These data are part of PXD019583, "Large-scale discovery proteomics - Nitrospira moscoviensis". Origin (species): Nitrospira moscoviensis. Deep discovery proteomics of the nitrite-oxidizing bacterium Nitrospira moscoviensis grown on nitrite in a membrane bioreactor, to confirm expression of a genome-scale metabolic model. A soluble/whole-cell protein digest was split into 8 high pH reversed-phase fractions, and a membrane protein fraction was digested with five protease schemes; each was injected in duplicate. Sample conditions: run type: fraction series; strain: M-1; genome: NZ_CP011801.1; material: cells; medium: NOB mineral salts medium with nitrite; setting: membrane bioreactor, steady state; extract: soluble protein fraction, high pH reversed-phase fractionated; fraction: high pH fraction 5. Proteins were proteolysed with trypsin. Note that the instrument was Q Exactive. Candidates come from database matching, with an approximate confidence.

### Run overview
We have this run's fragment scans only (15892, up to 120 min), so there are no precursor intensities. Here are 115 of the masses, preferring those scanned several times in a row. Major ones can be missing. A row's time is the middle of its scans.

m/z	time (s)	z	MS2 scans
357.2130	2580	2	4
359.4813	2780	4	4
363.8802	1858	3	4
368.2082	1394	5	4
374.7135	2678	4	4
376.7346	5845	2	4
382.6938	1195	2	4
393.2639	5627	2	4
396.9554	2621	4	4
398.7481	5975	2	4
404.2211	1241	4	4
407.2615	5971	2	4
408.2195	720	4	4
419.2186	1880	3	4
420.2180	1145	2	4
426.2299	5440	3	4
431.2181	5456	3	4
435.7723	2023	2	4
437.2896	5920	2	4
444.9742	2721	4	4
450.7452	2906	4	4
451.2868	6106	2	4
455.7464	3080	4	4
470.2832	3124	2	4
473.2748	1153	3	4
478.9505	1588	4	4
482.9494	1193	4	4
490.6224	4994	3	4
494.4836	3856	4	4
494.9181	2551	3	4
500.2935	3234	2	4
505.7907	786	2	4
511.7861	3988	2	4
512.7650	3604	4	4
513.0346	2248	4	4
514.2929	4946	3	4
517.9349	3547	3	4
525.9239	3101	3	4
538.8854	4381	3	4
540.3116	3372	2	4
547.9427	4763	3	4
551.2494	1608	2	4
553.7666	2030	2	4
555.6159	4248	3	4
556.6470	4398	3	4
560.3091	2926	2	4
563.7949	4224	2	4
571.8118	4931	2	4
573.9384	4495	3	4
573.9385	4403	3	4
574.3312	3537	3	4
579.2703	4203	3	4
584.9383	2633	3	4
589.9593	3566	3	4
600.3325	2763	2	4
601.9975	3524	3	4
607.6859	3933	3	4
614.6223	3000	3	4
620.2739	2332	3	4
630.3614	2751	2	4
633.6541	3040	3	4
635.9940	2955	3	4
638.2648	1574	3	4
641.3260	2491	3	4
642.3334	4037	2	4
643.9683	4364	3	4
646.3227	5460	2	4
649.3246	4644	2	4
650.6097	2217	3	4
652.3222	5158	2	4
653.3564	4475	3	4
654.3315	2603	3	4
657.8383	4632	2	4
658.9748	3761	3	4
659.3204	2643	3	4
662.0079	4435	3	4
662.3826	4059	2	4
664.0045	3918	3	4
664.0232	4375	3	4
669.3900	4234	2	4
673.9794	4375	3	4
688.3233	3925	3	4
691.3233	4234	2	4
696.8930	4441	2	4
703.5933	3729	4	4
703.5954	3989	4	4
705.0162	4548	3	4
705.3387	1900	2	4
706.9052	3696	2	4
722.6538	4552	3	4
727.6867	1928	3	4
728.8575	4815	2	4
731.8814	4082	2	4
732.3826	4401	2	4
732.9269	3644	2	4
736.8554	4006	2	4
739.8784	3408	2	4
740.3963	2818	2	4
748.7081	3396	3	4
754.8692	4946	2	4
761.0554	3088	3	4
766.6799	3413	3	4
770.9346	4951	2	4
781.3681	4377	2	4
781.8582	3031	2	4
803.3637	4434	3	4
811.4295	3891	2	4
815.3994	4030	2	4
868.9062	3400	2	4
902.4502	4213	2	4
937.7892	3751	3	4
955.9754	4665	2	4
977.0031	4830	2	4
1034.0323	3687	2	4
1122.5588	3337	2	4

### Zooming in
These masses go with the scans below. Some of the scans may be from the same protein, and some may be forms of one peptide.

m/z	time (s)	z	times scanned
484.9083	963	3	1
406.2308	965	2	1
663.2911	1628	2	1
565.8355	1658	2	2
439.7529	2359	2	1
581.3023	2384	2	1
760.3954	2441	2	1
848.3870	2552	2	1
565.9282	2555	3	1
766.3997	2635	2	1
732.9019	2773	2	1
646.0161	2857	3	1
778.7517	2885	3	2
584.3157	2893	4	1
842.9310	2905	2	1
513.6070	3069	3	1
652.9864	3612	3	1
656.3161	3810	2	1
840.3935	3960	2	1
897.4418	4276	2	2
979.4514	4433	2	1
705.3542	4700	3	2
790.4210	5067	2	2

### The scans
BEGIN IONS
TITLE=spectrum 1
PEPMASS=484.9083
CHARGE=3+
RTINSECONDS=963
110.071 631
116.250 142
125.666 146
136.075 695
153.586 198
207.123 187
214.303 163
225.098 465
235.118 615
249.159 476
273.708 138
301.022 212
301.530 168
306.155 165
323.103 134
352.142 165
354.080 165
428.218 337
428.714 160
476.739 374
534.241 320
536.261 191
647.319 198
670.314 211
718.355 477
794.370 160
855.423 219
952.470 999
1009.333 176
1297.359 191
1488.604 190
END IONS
Leading candidate: IYSHPHAIAQC[Carbamidomethyl]R, 99%
From: Bifunctional chorismate mutase/prephenate dehydratase (pheA, A0A0K2G777)
Ion assignments: 110.071 is Imm-H; 136.075 is Imm-Y; 207.123 is internal HP-CO; 225.098 is internal SH; 235.118 is internal HP; 249.159 is a2; 306.155 is internal PHA; 428.218 is y7 2+; 476.739 is y8 2+; 534.241 is y4; 647.319 is y5; 670.314 is y11 2+; 718.355 is y6; 855.423 is y7; 952.470 is y8

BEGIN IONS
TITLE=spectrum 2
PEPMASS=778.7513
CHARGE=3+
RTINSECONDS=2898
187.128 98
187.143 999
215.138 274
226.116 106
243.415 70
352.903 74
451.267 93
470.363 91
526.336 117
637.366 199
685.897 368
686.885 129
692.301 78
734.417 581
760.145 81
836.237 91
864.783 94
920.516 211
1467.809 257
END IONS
Leading candidate: TLADYGFVPPPQKPAPEGPPKK, 90%
From: SMP-30/Gluconolactonase/LRE-like region domain-containing protein (NITMOv2_0667, A0A0K2G820)
Ion assignments: 187.143 is a2; 215.138 is b2; 226.116 is internal PQ; 451.267 is internal PPQK; 526.336 is y5; 637.366 is y12 2+; 685.897 is y13 2+; 734.417 is y14 2+; 920.516 is y9

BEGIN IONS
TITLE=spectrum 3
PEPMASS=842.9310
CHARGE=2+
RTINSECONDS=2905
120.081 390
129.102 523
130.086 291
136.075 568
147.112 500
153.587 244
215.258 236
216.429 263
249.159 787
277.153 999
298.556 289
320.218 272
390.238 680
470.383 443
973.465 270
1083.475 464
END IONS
Leading candidate: YLLLVHHDEEAFAK, 90%
From: YCII-related domain-containing protein (NITMOv2_0452, A0A0K2G7F5)
Ion assignments: 120.081 is Imm-F; 129.102 is y1-H2O; 130.086 is y1-NH3; 136.075 is Imm-Y; 147.112 is y1; 249.159 is a2; 277.153 is b2; 390.238 is b3; 1083.475 is y9

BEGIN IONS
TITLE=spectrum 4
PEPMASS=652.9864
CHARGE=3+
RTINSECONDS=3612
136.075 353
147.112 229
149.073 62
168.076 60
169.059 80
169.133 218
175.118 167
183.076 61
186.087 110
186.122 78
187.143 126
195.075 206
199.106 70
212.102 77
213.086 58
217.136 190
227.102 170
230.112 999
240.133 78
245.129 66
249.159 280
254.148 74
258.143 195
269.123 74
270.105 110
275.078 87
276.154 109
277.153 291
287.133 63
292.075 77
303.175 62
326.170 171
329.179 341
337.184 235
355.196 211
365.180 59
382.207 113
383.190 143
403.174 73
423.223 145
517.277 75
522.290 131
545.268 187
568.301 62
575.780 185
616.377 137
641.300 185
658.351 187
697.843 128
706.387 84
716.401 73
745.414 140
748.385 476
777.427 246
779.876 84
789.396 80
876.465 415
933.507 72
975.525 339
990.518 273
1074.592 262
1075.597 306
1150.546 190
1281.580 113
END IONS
Leading candidate: QGTLYLMC[Carbamidomethyl]GGKPEVFEK, 99%
From: Putative 3-hydroxyisobutyrate dehydrogenase (NITMOv2_2331, A0A0K2GCR0)
Ion assignments: 136.075 is Imm-Y; 147.112 is y1; 168.076 is b2-H2O; 169.059 is b2-NH3; 186.087 is b2; 186.122 is internal GK; 199.106 is internal PE-CO; 217.136 is internal LM-CO; 227.102 is internal PE; 245.129 is internal LM; 249.159 is internal LY-CO; 258.143 is y2-H2O; 269.123 is b3-H2O; 270.105 is b3-NH3; 275.078 is internal C[Carbamidomethyl]GG; 276.154 is y2; 277.153 is internal LY; 287.133 is b3; 292.075 is internal MC[Carbamidomethyl]; 326.170 is y5 2+; 337.184 is internal KPE-H2O; 355.196 is internal KPE; 382.207 is b4-H2O; 383.190 is b4-NH3; 403.174 is internal C[Carbamidomethyl]GGK; 423.223 is y3; 522.290 is y4; 545.268 is b5-H2O; 575.780 is y10 2+; 641.300 is y11 2+; 658.351 is b6-H2O; 697.843 is y12 2+; 748.385 is y6; 789.396 is b7-H2O; 933.507 is y8; 990.518 is y9; 1150.546 is y10; 1281.580 is y11

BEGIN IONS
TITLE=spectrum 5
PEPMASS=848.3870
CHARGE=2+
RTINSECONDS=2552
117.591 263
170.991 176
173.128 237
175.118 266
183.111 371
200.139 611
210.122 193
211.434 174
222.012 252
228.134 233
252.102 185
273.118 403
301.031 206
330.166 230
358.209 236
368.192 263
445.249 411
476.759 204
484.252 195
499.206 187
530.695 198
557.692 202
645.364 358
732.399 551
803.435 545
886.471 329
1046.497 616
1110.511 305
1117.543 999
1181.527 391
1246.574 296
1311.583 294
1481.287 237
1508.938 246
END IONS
Leading candidate: GGASLEAC[Carbamidomethyl]M[Oxidation]ASSIAQAR, 99%
From: Putative 3-hydroxyisobutyrate dehydrogenase (NITMOv2_2331, A0A0K2GCR0)
Ion assignments: 175.118 is y1; 273.118 is b4; 330.166 is internal SLE; 368.192 is b5-H2O; 445.249 is y4; 645.364 is y6; 732.399 is y7; 803.435 is y8; 886.471 is y9-CH4SO; 1046.497 is y10-CH4SO; 1110.511 is y10; 1117.543 is y11-CH4SO; 1181.527 is y11; 1246.574 is y12-CH4SO

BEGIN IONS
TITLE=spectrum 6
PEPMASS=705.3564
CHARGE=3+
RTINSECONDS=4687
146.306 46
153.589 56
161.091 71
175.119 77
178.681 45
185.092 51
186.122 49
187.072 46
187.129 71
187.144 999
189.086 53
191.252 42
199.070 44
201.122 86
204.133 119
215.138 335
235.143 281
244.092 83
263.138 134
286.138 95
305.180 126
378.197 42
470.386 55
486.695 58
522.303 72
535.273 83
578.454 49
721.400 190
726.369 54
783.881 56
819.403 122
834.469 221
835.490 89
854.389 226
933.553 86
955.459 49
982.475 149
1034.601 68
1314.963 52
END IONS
Leading candidate: TLYVADLDQLKGFDTETGK, 99%
From: SMP-30/Gluconolactonase/LRE-like region domain-containing protein (NITMOv2_0667, A0A0K2G820)
Ion assignments: 186.122 is y2-H2O; 187.072 is internal AD; 187.144 is a2; 204.133 is y2; 215.138 is b2; 235.143 is internal YV-CO; 244.092 is internal DQ; 263.138 is internal YV; 286.138 is internal VAD; 305.180 is y3; 378.197 is b3; 535.273 is y5; 726.369 is y13 2+; 783.881 is y14 2+; 819.403 is y15 2+; 854.389 is y8; 982.475 is y9
Probable co-eluting peptide: TSDTAGDGTTTATVLAQAIYR, 3+, precursor 705.02. Ions: 175.119 is y1; 189.086 is b2; 522.303 is y4; 721.400 is y6; 933.553 is y8; 1034.601 is y9

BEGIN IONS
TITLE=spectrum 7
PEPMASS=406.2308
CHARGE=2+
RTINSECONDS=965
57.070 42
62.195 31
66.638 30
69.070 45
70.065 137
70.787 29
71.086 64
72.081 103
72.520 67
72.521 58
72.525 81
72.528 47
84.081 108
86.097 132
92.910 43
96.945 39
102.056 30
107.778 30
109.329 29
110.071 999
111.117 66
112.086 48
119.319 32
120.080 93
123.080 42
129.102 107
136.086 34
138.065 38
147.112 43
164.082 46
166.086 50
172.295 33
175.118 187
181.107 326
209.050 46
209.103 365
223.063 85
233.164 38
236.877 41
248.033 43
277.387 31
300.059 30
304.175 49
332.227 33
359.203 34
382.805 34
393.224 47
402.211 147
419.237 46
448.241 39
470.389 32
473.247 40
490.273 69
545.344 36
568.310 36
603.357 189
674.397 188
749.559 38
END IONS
Leading candidate: HAIAPFR, 99%
From: DUF1499 domain-containing protein (NITMOv2_0587, A0A0K2G7U0)
Ion assignments: 70.065 is Imm-P; 86.097 is Imm-L/I; 110.071 is Imm-H; 112.086 is Imm-R-NH3; 120.080 is Imm-F; 175.118 is y1; 181.107 is a2; 209.103 is b2; 304.175 is b3-H2O; 393.224 is b4; 402.211 is y3-NH3; 419.237 is y3; 473.247 is y4-NH3; 490.273 is b5; 603.357 is y5; 674.397 is y6

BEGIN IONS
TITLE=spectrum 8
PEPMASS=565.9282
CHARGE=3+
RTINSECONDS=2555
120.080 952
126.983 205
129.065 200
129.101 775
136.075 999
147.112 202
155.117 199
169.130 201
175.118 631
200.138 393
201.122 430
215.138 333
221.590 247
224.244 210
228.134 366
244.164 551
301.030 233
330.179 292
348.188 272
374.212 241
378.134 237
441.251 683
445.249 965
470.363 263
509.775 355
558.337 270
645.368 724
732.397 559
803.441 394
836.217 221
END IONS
Same neutral mass as scan 5, in a different charge state and at about the same time. The peaks in common include scan 5's y1, y4, y6, y7 and y8.
Leading candidate: GGASLEAC[Carbamidomethyl]M[Oxidation]ASSIAQAR, 90%
From: Putative 3-hydroxyisobutyrate dehydrogenase (NITMOv2_2331, A0A0K2GCR0)
Ion assignments: 175.118 is y1; 374.212 is y3; 445.249 is y4; 558.337 is y5; 645.368 is y6; 732.397 is y7; 803.441 is y8

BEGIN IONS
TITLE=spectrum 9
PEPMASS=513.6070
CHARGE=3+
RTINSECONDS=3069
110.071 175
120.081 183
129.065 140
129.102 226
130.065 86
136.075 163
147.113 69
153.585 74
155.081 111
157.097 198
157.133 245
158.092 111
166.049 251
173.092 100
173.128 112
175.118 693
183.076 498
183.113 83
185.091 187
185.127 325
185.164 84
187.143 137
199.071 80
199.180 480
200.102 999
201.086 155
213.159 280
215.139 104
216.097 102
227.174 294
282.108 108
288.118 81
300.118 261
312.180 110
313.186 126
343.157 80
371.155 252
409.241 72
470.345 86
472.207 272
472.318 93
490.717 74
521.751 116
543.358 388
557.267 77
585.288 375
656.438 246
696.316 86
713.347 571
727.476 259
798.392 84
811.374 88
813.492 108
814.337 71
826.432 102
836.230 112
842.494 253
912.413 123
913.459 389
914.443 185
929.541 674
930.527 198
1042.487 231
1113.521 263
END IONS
Leading candidate: AQLLAESIQLC[Carbamidomethyl]HR, 99%
From: YCII-related domain-containing protein (NITMOv2_0452, A0A0K2G7F5)
Ion assignments: 110.071 is Imm-H; 158.092 is y1-NH3; 175.118 is y1; 183.076 is b2-NH3; 200.102 is b2; 288.118 is internal AES; 312.180 is y2; 313.186 is b3; 409.241 is b4-NH3; 472.207 is y3; 521.751 is y8 2+; 585.288 is y4; 696.316 is y5-NH3; 713.347 is y5; 826.432 is y6; 913.459 is y7

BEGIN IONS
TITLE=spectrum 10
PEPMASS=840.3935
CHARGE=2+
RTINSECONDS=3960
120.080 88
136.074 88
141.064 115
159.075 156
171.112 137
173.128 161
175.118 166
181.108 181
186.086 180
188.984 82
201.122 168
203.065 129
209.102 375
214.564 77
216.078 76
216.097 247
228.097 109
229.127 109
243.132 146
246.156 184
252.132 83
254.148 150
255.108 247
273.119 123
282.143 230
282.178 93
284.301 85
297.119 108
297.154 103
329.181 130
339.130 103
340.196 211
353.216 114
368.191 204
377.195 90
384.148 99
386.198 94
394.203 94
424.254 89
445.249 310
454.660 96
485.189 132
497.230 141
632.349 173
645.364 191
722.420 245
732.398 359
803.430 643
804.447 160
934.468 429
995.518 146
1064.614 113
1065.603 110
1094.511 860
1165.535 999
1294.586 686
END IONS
Against scan 5, this peptide measures about 15.99 Da lighter. The peaks in common include scan 5's b4, y1, y4, y6, y7 and y8. Moved by the same mass: scan 5's y10 to 1094.511, y11 to 1165.535.
Leading candidate: GGASLEAC[Carbamidomethyl]MASSIAQAR, 99%
From: Putative 3-hydroxyisobutyrate dehydrogenase (NITMOv2_2331, A0A0K2GCR0)
Ion assignments: 141.064 is internal AS-H2O; 159.075 is internal AS; 173.128 is internal SL-CO; 175.118 is y1; 186.086 is b3; 201.122 is internal SL; 216.097 is internal GAS; 229.127 is y2-NH3; 243.132 is internal LE; 246.156 is y2; 255.108 is b4-H2O; 273.119 is b4; 329.181 is internal GASL; 368.191 is b5-H2O; 386.198 is b5; 445.249 is y4; 497.230 is b6-H2O; 645.364 is y6; 732.398 is y7; 803.430 is y8; 934.468 is y9; 1094.511 is y10; 1165.535 is y11; 1294.586 is y12

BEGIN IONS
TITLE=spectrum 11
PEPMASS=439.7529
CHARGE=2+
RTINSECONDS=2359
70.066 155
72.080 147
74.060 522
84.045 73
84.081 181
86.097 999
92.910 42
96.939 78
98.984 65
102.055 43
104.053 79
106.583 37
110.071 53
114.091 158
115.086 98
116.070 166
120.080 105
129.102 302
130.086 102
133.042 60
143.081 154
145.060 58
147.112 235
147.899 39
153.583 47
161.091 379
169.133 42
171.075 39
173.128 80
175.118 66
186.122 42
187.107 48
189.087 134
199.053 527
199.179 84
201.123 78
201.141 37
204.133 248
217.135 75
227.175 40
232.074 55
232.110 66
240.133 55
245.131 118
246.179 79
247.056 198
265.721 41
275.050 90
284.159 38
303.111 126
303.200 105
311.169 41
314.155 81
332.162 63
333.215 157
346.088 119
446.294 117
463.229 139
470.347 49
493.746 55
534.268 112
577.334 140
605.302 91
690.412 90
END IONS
Leading candidate: TSLMLSVK, 99%
From: Bifunctional chorismate mutase/prephenate dehydratase (pheA, A0A0K2G777)
Ion assignments: 72.080 is Imm-V; 74.060 is a1; 84.081 is Imm-K-NH3; 86.097 is Imm-L/I; 104.053 is Imm-M; 129.102 is y1-H2O; 130.086 is y1-NH3; 147.112 is y1; 161.091 is a2; 171.075 is b2-H2O; 173.128 is internal SL-CO; 187.107 is internal SV; 189.087 is b2; 201.123 is internal SL; 217.135 is internal LM-CO; 245.131 is internal LM; 246.179 is y2; 284.159 is b3-H2O; 332.162 is internal SLM; 333.215 is y3; 446.294 is y4; 577.334 is y5; 690.412 is y6

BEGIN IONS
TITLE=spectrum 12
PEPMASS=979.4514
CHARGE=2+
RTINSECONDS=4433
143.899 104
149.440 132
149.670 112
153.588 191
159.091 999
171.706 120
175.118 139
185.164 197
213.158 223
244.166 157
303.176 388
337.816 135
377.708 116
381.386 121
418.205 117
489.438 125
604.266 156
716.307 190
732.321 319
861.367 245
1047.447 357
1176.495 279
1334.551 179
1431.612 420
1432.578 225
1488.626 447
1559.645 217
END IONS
Leading candidate: VLWAGPSAEWEQGEDAGR, 99%
From: RNA 2',3'-cyclic phosphodiesterase (NITMOv2_2524, A0A0K2GEC6)
Ion assignments: 159.091 is Imm-W; 175.118 is y1; 185.164 is a2; 213.158 is b2; 303.176 is y3; 418.205 is y4; 604.266 is y6; 716.307 is y13 2+; 732.321 is y7; 861.367 is y8; 1047.447 is y9; 1176.495 is y10; 1334.551 is y12; 1431.612 is y13; 1488.626 is y14; 1559.645 is y15

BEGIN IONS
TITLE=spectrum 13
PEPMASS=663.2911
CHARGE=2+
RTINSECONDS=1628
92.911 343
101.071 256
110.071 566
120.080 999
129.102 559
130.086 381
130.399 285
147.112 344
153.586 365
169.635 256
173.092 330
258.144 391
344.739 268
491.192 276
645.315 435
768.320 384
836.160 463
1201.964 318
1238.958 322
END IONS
Leading candidate: ATFTHMAC[Carbamidomethyl]MQK, 90%
From: Bifunctional chorismate mutase/prephenate dehydratase (pheA, A0A0K2G777)
Ion assignments: 101.071 is Imm-Q; 110.071 is Imm-H; 120.080 is Imm-F; 129.102 is y1-H2O; 130.086 is y1-NH3; 147.112 is y1; 173.092 is b2; 258.144 is y2-NH3; 768.320 is y6

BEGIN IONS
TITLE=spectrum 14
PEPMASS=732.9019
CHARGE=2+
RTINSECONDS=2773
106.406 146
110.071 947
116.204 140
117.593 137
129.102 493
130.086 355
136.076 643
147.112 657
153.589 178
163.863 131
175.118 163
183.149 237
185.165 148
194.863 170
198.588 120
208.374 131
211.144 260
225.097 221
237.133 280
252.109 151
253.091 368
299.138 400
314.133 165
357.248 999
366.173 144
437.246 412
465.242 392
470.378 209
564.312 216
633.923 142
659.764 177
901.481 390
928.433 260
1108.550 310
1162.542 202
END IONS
Leading candidate: VLDHVSQSLEPLK, 90%
From: Putative Type IV pilus biogenesis protein PilN (NITMOv2_1243, A0A0K2G9M4)
Ion assignments: 110.071 is Imm-H; 129.102 is y1-H2O; 130.086 is y1-NH3; 147.112 is y1; 183.149 is internal PL-CO; 185.165 is a2; 211.144 is internal PL; 225.097 is internal DH-CO; 237.133 is internal HV; 253.091 is internal DH; 357.248 is y3; 366.173 is internal LDH; 437.246 is a4; 465.242 is b4; 564.312 is b5; 901.481 is y8; 1108.550 is b10

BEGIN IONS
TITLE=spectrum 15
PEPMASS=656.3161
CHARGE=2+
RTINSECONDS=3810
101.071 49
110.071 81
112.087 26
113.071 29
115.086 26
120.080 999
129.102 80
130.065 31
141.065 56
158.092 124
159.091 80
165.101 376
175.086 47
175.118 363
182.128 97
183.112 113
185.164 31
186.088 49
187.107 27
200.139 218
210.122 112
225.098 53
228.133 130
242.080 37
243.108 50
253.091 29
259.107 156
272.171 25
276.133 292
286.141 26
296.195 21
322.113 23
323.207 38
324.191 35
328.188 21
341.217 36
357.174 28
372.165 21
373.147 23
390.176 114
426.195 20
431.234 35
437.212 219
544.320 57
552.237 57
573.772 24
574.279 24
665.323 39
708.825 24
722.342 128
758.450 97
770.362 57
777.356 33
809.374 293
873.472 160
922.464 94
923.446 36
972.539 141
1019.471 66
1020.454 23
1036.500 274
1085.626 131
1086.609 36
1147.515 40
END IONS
Leading candidate: FQNLSGIDFDR, 99%
From: SMP-30/Gluconolactonase/LRE-like region domain-containing protein (NITMOv2_0667, A0A0K2G820)
Ion assignments: 101.071 is Imm-Q; 112.087 is Imm-R-NH3; 120.080 is Imm-F; 158.092 is y1-NH3; 175.118 is y1; 243.108 is internal QN; 259.107 is b2-NH3; 276.133 is b2; 372.165 is b3-H2O; 373.147 is b3-NH3; 390.176 is b3; 437.212 is y3; 552.237 is y4; 573.772 is y10-H2O 2+; 574.279 is y10-H2O 2+ isotope; 665.323 is y5; 722.342 is y6; 809.374 is y7; 922.464 is y8; 1019.471 is y9-NH3; 1036.500 is y9
Probable co-eluting peptide: QVIVDTILQQR, 2+, precursor 656.88. Ions: 228.133 is b2; 341.217 is b3; 431.234 is y3; 544.320 is y4; 758.450 is y6; 873.472 is y7; 972.539 is y8; 1085.626 is y9

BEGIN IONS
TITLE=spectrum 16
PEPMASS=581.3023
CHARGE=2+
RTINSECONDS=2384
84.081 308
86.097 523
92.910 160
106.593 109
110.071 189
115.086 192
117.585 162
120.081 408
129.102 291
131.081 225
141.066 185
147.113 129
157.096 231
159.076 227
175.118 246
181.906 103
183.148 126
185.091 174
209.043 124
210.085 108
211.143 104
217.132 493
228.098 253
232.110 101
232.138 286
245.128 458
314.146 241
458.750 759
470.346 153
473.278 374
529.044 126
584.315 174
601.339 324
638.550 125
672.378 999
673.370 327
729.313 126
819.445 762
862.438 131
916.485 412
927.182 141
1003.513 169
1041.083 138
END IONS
Leading candidate: GTSPFAQQLGR, 99%
From: Putative Peptidase U62, TldE-like (NITMOv2_4830, A0A0K2GJR6)
Ion assignments: 86.097 is Imm-L/I; 120.081 is Imm-F; 131.081 is a2; 141.066 is b2-H2O; 157.096 is internal SP-CO; 159.076 is b2; 175.118 is y1; 185.091 is internal SP; 217.132 is internal PF-CO; 228.098 is b3-H2O; 232.138 is y2; 245.128 is internal PF; 458.750 is y8 2+; 473.278 is y4; 584.315 is y5-NH3; 601.339 is y5; 672.378 is y6; 819.445 is y7; 916.485 is y8; 1003.513 is y9

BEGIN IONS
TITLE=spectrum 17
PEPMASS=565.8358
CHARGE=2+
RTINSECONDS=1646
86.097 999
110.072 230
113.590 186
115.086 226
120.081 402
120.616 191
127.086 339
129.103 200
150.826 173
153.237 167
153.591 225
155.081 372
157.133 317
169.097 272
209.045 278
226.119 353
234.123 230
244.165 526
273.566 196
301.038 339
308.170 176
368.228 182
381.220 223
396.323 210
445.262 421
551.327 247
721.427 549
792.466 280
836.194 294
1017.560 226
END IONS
Leading candidate: LAGPAGIAVHPK, 99%
From: SMP-30/Gluconolactonase/LRE-like region domain-containing protein (NITMOv2_0667, A0A0K2G820)
Ion assignments: 86.097 is Imm-L/I; 110.072 is Imm-H; 127.086 is internal GP-CO; 129.103 is y1-H2O; 155.081 is internal GP; 157.133 is a2; 169.097 is internal PA; 226.119 is internal AGP; 244.165 is y2; 308.170 is internal AVH; 381.220 is y3; 445.262 is y9 2+; 551.327 is y5; 721.427 is y7; 792.466 is y8; 1017.560 is y11

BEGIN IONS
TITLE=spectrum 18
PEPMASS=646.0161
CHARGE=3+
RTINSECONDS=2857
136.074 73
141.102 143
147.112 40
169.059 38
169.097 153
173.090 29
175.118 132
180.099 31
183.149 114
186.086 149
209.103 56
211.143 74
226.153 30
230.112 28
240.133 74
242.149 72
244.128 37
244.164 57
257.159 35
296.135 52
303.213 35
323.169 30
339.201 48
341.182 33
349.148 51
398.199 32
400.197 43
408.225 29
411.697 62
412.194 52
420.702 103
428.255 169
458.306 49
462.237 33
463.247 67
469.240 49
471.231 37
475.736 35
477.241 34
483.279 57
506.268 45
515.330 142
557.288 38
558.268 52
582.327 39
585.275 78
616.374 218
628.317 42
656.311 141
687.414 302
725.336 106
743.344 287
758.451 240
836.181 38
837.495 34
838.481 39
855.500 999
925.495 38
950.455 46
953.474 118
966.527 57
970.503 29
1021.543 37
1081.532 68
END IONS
Leading candidate: GQYVHASPLQPAATGAIVR, 99%
From: YCII-related domain-containing protein (NITMOv2_0452, A0A0K2G7F5)
Ion assignments: 136.074 is Imm-Y; 141.102 is internal PA-CO; 169.059 is b2-NH3; 169.097 is internal PA; 173.090 is internal AT; 175.118 is y1; 183.149 is internal PL-CO; 186.086 is b2; 209.103 is internal HA; 211.143 is internal PL; 230.112 is internal ATG; 240.133 is internal PAA; 242.149 is internal LQ; 244.128 is internal AAT; 257.159 is y2-NH3; 296.135 is internal HAS; 339.201 is internal PLQ; 341.182 is internal PAAT; 349.148 is b3; 398.199 is internal PAATG; 400.197 is internal YVH; 411.697 is b8-H2O 2+; 420.702 is b8 2+; 428.255 is y9 2+; 458.306 is y4; 469.240 is internal PAATGA; 471.231 is internal YVHA; 477.241 is b9 2+; 483.279 is y10-H2O 2+; 515.330 is y5; 585.275 is b5; 616.374 is y6; 628.317 is a6; 656.311 is b6; 687.414 is y7; 725.336 is b7-H2O; 743.344 is b7; 758.451 is y8; 837.495 is y9-H2O; 838.481 is y9-NH3; 855.500 is y9; 953.474 is b9; 966.527 is y10-NH3; 1081.532 is b10

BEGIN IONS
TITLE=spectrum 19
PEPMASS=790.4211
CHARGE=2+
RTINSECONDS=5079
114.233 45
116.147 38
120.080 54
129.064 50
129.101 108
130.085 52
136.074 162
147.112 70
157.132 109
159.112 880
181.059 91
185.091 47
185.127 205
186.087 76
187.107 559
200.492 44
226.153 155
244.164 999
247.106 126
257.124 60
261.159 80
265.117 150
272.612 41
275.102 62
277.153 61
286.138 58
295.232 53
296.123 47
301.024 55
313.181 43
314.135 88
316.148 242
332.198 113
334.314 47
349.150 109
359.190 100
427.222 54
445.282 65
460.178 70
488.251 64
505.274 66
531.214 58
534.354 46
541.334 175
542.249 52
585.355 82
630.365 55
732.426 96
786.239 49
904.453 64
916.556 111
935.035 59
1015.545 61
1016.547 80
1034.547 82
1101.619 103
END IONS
Leading candidate: SVEYGQALFLIDPK, 99%
From: Biotin carboxyl carrier protein of acetyl-CoA carboxylase (accB, A0A0K2GC14)
Ion assignments: 120.080 is Imm-F; 129.101 is y1-H2O; 130.085 is y1-NH3; 136.074 is Imm-Y; 147.112 is y1; 157.132 is internal AL-CO; 159.112 is a2; 185.127 is internal AL; 186.087 is internal GQ; 187.107 is b2; 226.153 is y2-H2O; 244.164 is y2; 257.124 is internal GQA; 261.159 is internal LF; 316.148 is b3; 349.150 is internal YGQ; 359.190 is y3; 445.282 is internal ALFL; 585.355 is y5; 732.426 is y6; 1101.619 is y10

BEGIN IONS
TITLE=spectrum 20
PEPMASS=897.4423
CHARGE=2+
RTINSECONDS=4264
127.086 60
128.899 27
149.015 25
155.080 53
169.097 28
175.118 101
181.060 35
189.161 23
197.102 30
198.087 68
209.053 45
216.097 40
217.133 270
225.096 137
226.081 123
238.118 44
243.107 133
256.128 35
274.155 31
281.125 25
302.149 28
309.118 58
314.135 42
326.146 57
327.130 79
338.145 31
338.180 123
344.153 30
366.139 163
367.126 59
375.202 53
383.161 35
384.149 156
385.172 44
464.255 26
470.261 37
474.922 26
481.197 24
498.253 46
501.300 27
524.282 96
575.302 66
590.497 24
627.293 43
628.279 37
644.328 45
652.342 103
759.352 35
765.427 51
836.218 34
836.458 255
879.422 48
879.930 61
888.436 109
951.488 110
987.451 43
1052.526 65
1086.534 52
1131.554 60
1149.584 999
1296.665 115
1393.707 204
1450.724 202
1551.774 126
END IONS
Leading candidate: QNTGPFPTDAIQSVYR, 99%
From: Bifunctional chorismate mutase/prephenate dehydratase (pheA, A0A0K2G777)
Ion assignments: 127.086 is internal GP-CO; 155.080 is internal GP; 175.118 is y1; 198.087 is internal NT-H2O; 216.097 is internal NT; 225.096 is b2-H2O; 226.081 is b2-NH3; 238.118 is internal TGP-H2O; 243.107 is b2; 256.128 is internal TGP; 302.149 is internal GPF; 314.135 is internal PTD; 326.146 is b3-H2O; 327.130 is b3-NH3; 338.180 is y2; 344.153 is b3; 383.161 is b4-H2O; 384.149 is b4-NH3; 385.172 is internal PTDA; 481.197 is b5-NH3; 498.253 is internal PTDAI; 524.282 is y4; 575.302 is y10 2+; 627.293 is b6-H2O; 628.279 is b6-NH3; 652.342 is y5; 765.427 is y6; 836.458 is y7; 888.436 is prec-H2O 2+; 951.488 is y8; 1052.526 is y9; 1149.584 is y10; 1296.665 is y11; 1393.707 is y12; 1450.724 is y13; 1551.774 is y14

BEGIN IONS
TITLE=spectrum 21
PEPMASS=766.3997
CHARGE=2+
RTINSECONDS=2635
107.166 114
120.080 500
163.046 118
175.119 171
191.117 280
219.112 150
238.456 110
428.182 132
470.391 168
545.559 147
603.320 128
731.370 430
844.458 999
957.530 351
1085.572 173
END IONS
Leading candidate: FANNQIIQNVNTR, 99%
From: Putative Peptidase U62, TldE-like (NITMOv2_4830, A0A0K2GJR6)
Ion assignments: 120.080 is Imm-F; 175.119 is y1; 191.117 is a2; 219.112 is b2; 603.320 is y5; 731.370 is y6; 844.458 is y7; 957.530 is y8

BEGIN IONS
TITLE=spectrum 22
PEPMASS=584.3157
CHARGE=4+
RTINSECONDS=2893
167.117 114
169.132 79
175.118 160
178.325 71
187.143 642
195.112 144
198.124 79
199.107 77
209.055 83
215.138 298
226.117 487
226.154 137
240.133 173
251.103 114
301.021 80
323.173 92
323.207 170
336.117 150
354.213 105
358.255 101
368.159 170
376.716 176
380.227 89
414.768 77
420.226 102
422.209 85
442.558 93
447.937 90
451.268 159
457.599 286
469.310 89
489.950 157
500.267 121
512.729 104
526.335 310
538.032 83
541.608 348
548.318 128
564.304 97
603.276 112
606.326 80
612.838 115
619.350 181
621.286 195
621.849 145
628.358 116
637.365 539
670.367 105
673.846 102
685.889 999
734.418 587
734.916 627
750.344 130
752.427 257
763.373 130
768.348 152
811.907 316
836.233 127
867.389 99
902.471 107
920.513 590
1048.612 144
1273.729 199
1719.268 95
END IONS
Same neutral mass as scan 2, at another charge and at about the same time. Shared peaks include scan 2's b2, y5, y9, y12 2+, y13 2+ and y14 2+.
Leading candidate: TLADYGFVPPPQKPAPEGPPKK, 99%
From: SMP-30/Gluconolactonase/LRE-like region domain-containing protein (NITMOv2_0667, A0A0K2G820)
Ion assignments: 167.117 is internal PP-CO; 187.143 is a2; 195.112 is internal PP; 198.124 is internal PQ-CO; 215.138 is b2; 226.117 is internal PQ; 226.154 is internal KP; 323.173 is internal PPQ; 323.207 is internal PPK; 336.117 is internal DYG; 354.213 is internal PQK; 368.159 is internal YGF; 376.716 is y7 2+; 380.227 is internal GPPK; 420.226 is internal PPPQ; 451.268 is internal PPQK; 457.599 is y13 3+; 469.310 is y4; 489.950 is y14 3+; 526.335 is y5; 548.318 is internal PPPQK; 603.276 is b6-H2O; 606.326 is internal PEGPPK; 619.350 is internal PPQKPA; 621.286 is b6; 628.358 is y12-H2O 2+; 637.365 is y12 2+; 685.889 is y13 2+; 734.418 is y14 2+; 734.916 is y14 2+ isotope; 750.344 is b7-H2O; 752.427 is y7; 768.348 is b7; 920.513 is y9; 1048.612 is y10; 1273.729 is y12

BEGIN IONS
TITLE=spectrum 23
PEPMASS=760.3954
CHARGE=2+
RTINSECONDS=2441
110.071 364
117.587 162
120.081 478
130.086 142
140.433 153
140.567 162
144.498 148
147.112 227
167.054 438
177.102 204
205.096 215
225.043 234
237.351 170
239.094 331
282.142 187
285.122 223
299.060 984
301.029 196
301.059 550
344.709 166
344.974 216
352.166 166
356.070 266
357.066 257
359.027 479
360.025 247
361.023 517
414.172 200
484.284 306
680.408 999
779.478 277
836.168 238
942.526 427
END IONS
Leading candidate: FGSSAQYVPVHSIK, 90%
From: Bifunctional chorismate mutase/prephenate dehydratase (pheA, A0A0K2G777)
Ion assignments: 110.071 is Imm-H; 120.081 is Imm-F; 130.086 is y1-NH3; 147.112 is y1; 177.102 is a2; 205.096 is b2; 484.284 is y4; 680.408 is y6; 779.478 is y7; 942.526 is y8

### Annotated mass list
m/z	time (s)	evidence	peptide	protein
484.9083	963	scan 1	IYSHPHAIAQC[Carbamidomethyl]R	pheA
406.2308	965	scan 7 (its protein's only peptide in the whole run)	HAIAPFR	DUF1499 domain-containing protein (A0A0K2G7U0) (rests on one peptide)
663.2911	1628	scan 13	ATFTHMAC[Carbamidomethyl]MQK	pheA
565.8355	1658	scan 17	LAGPAGIAVHPK	SMP-30/Gluconolactonase/LRE-like region domain-containing protein (A0A0K2G820)
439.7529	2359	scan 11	TSLMLSVK	pheA
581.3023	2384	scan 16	GTSPFAQQLGR	Putative Peptidase U62, TldE-like (A0A0K2GJR6)
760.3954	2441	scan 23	FGSSAQYVPVHSIK	pheA
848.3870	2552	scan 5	GGASLEAC[Carbamidomethyl]M[Oxidation]ASSIAQAR	Putative 3-hydroxyisobutyrate dehydrogenase (A0A0K2GCR0)
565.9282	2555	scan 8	GGASLEAC[Carbamidomethyl]M[Oxidation]ASSIAQAR	Putative 3-hydroxyisobutyrate dehydrogenase (A0A0K2GCR0)
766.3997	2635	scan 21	FANNQIIQNVNTR	Putative Peptidase U62, TldE-like (A0A0K2GJR6)
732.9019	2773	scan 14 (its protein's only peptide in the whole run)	VLDHVSQSLEPLK	Putative Type IV pilus biogenesis protein PilN (A0A0K2G9M4) (rests on one peptide)
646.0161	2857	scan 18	GQYVHASPLQPAATGAIVR	YCII-related domain-containing protein (A0A0K2G7F5)
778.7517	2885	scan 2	TLADYGFVPPPQKPAPEGPPKK	SMP-30/Gluconolactonase/LRE-like region domain-containing protein (A0A0K2G820)
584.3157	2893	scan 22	TLADYGFVPPPQKPAPEGPPKK	SMP-30/Gluconolactonase/LRE-like region domain-containing protein (A0A0K2G820)
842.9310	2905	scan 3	YLLLVHHDEEAFAK	YCII-related domain-containing protein (A0A0K2G7F5)
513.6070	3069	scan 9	AQLLAESIQLC[Carbamidomethyl]HR	YCII-related domain-containing protein (A0A0K2G7F5)
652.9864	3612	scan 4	QGTLYLMC[Carbamidomethyl]GGKPEVFEK	Putative 3-hydroxyisobutyrate dehydrogenase (A0A0K2GCR0)
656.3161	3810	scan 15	FQNLSGIDFDR	SMP-30/Gluconolactonase/LRE-like region domain-containing protein (A0A0K2G820)
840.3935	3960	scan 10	GGASLEAC[Carbamidomethyl]MASSIAQAR	Putative 3-hydroxyisobutyrate dehydrogenase (A0A0K2GCR0)
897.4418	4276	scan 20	QNTGPFPTDAIQSVYR	pheA
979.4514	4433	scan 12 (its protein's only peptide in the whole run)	VLWAGPSAEWEQGEDAGR	RNA 2',3'-cyclic phosphodiesterase (A0A0K2GEC6) (rests on one peptide)
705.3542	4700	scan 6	TLYVADLDQLKGFDTETGK	SMP-30/Gluconolactonase/LRE-like region domain-containing protein (A0A0K2G820)
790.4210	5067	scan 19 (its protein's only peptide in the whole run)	SVEYGQALFLIDPK	accB (rests on one peptide)

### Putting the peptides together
- Scans 1, 11, 13, 20 and 23: 5 peptides of Bifunctional chorismate mutase/prephenate dehydratase (pheA, A0A0K2G777). These scans cover residues 62-77, 99-123, 188-199 and 277-284 of its 358 residues.
- Scans 2, 6, 15, 17 and 22: 4 peptides of SMP-30/Gluconolactonase/LRE-like region domain-containing protein (NITMOv2_0667, A0A0K2G820). These scans cover residues 119-137, 196-207, 243-253 and 327-348 of its 348 residues.
- Scans 3, 9 and 18: 3 peptides of YCII-related domain-containing protein (NITMOv2_0452, A0A0K2G7F5). These scans cover residues 3-16, 23-35 and 40-58 of its 121 residues.
- Scans 4, 5, 8 and 10: 2 peptides of Putative 3-hydroxyisobutyrate dehydrogenase (NITMOv2_2331, A0A0K2GCR0). These scans cover residues 118-151 of its 296 residues.
- Scans 16 and 21: 2 peptides of Putative Peptidase U62, TldE-like (NITMOv2_4830, A0A0K2GJR6). These scans cover residues 49-61 and 261-271 of its 448 residues.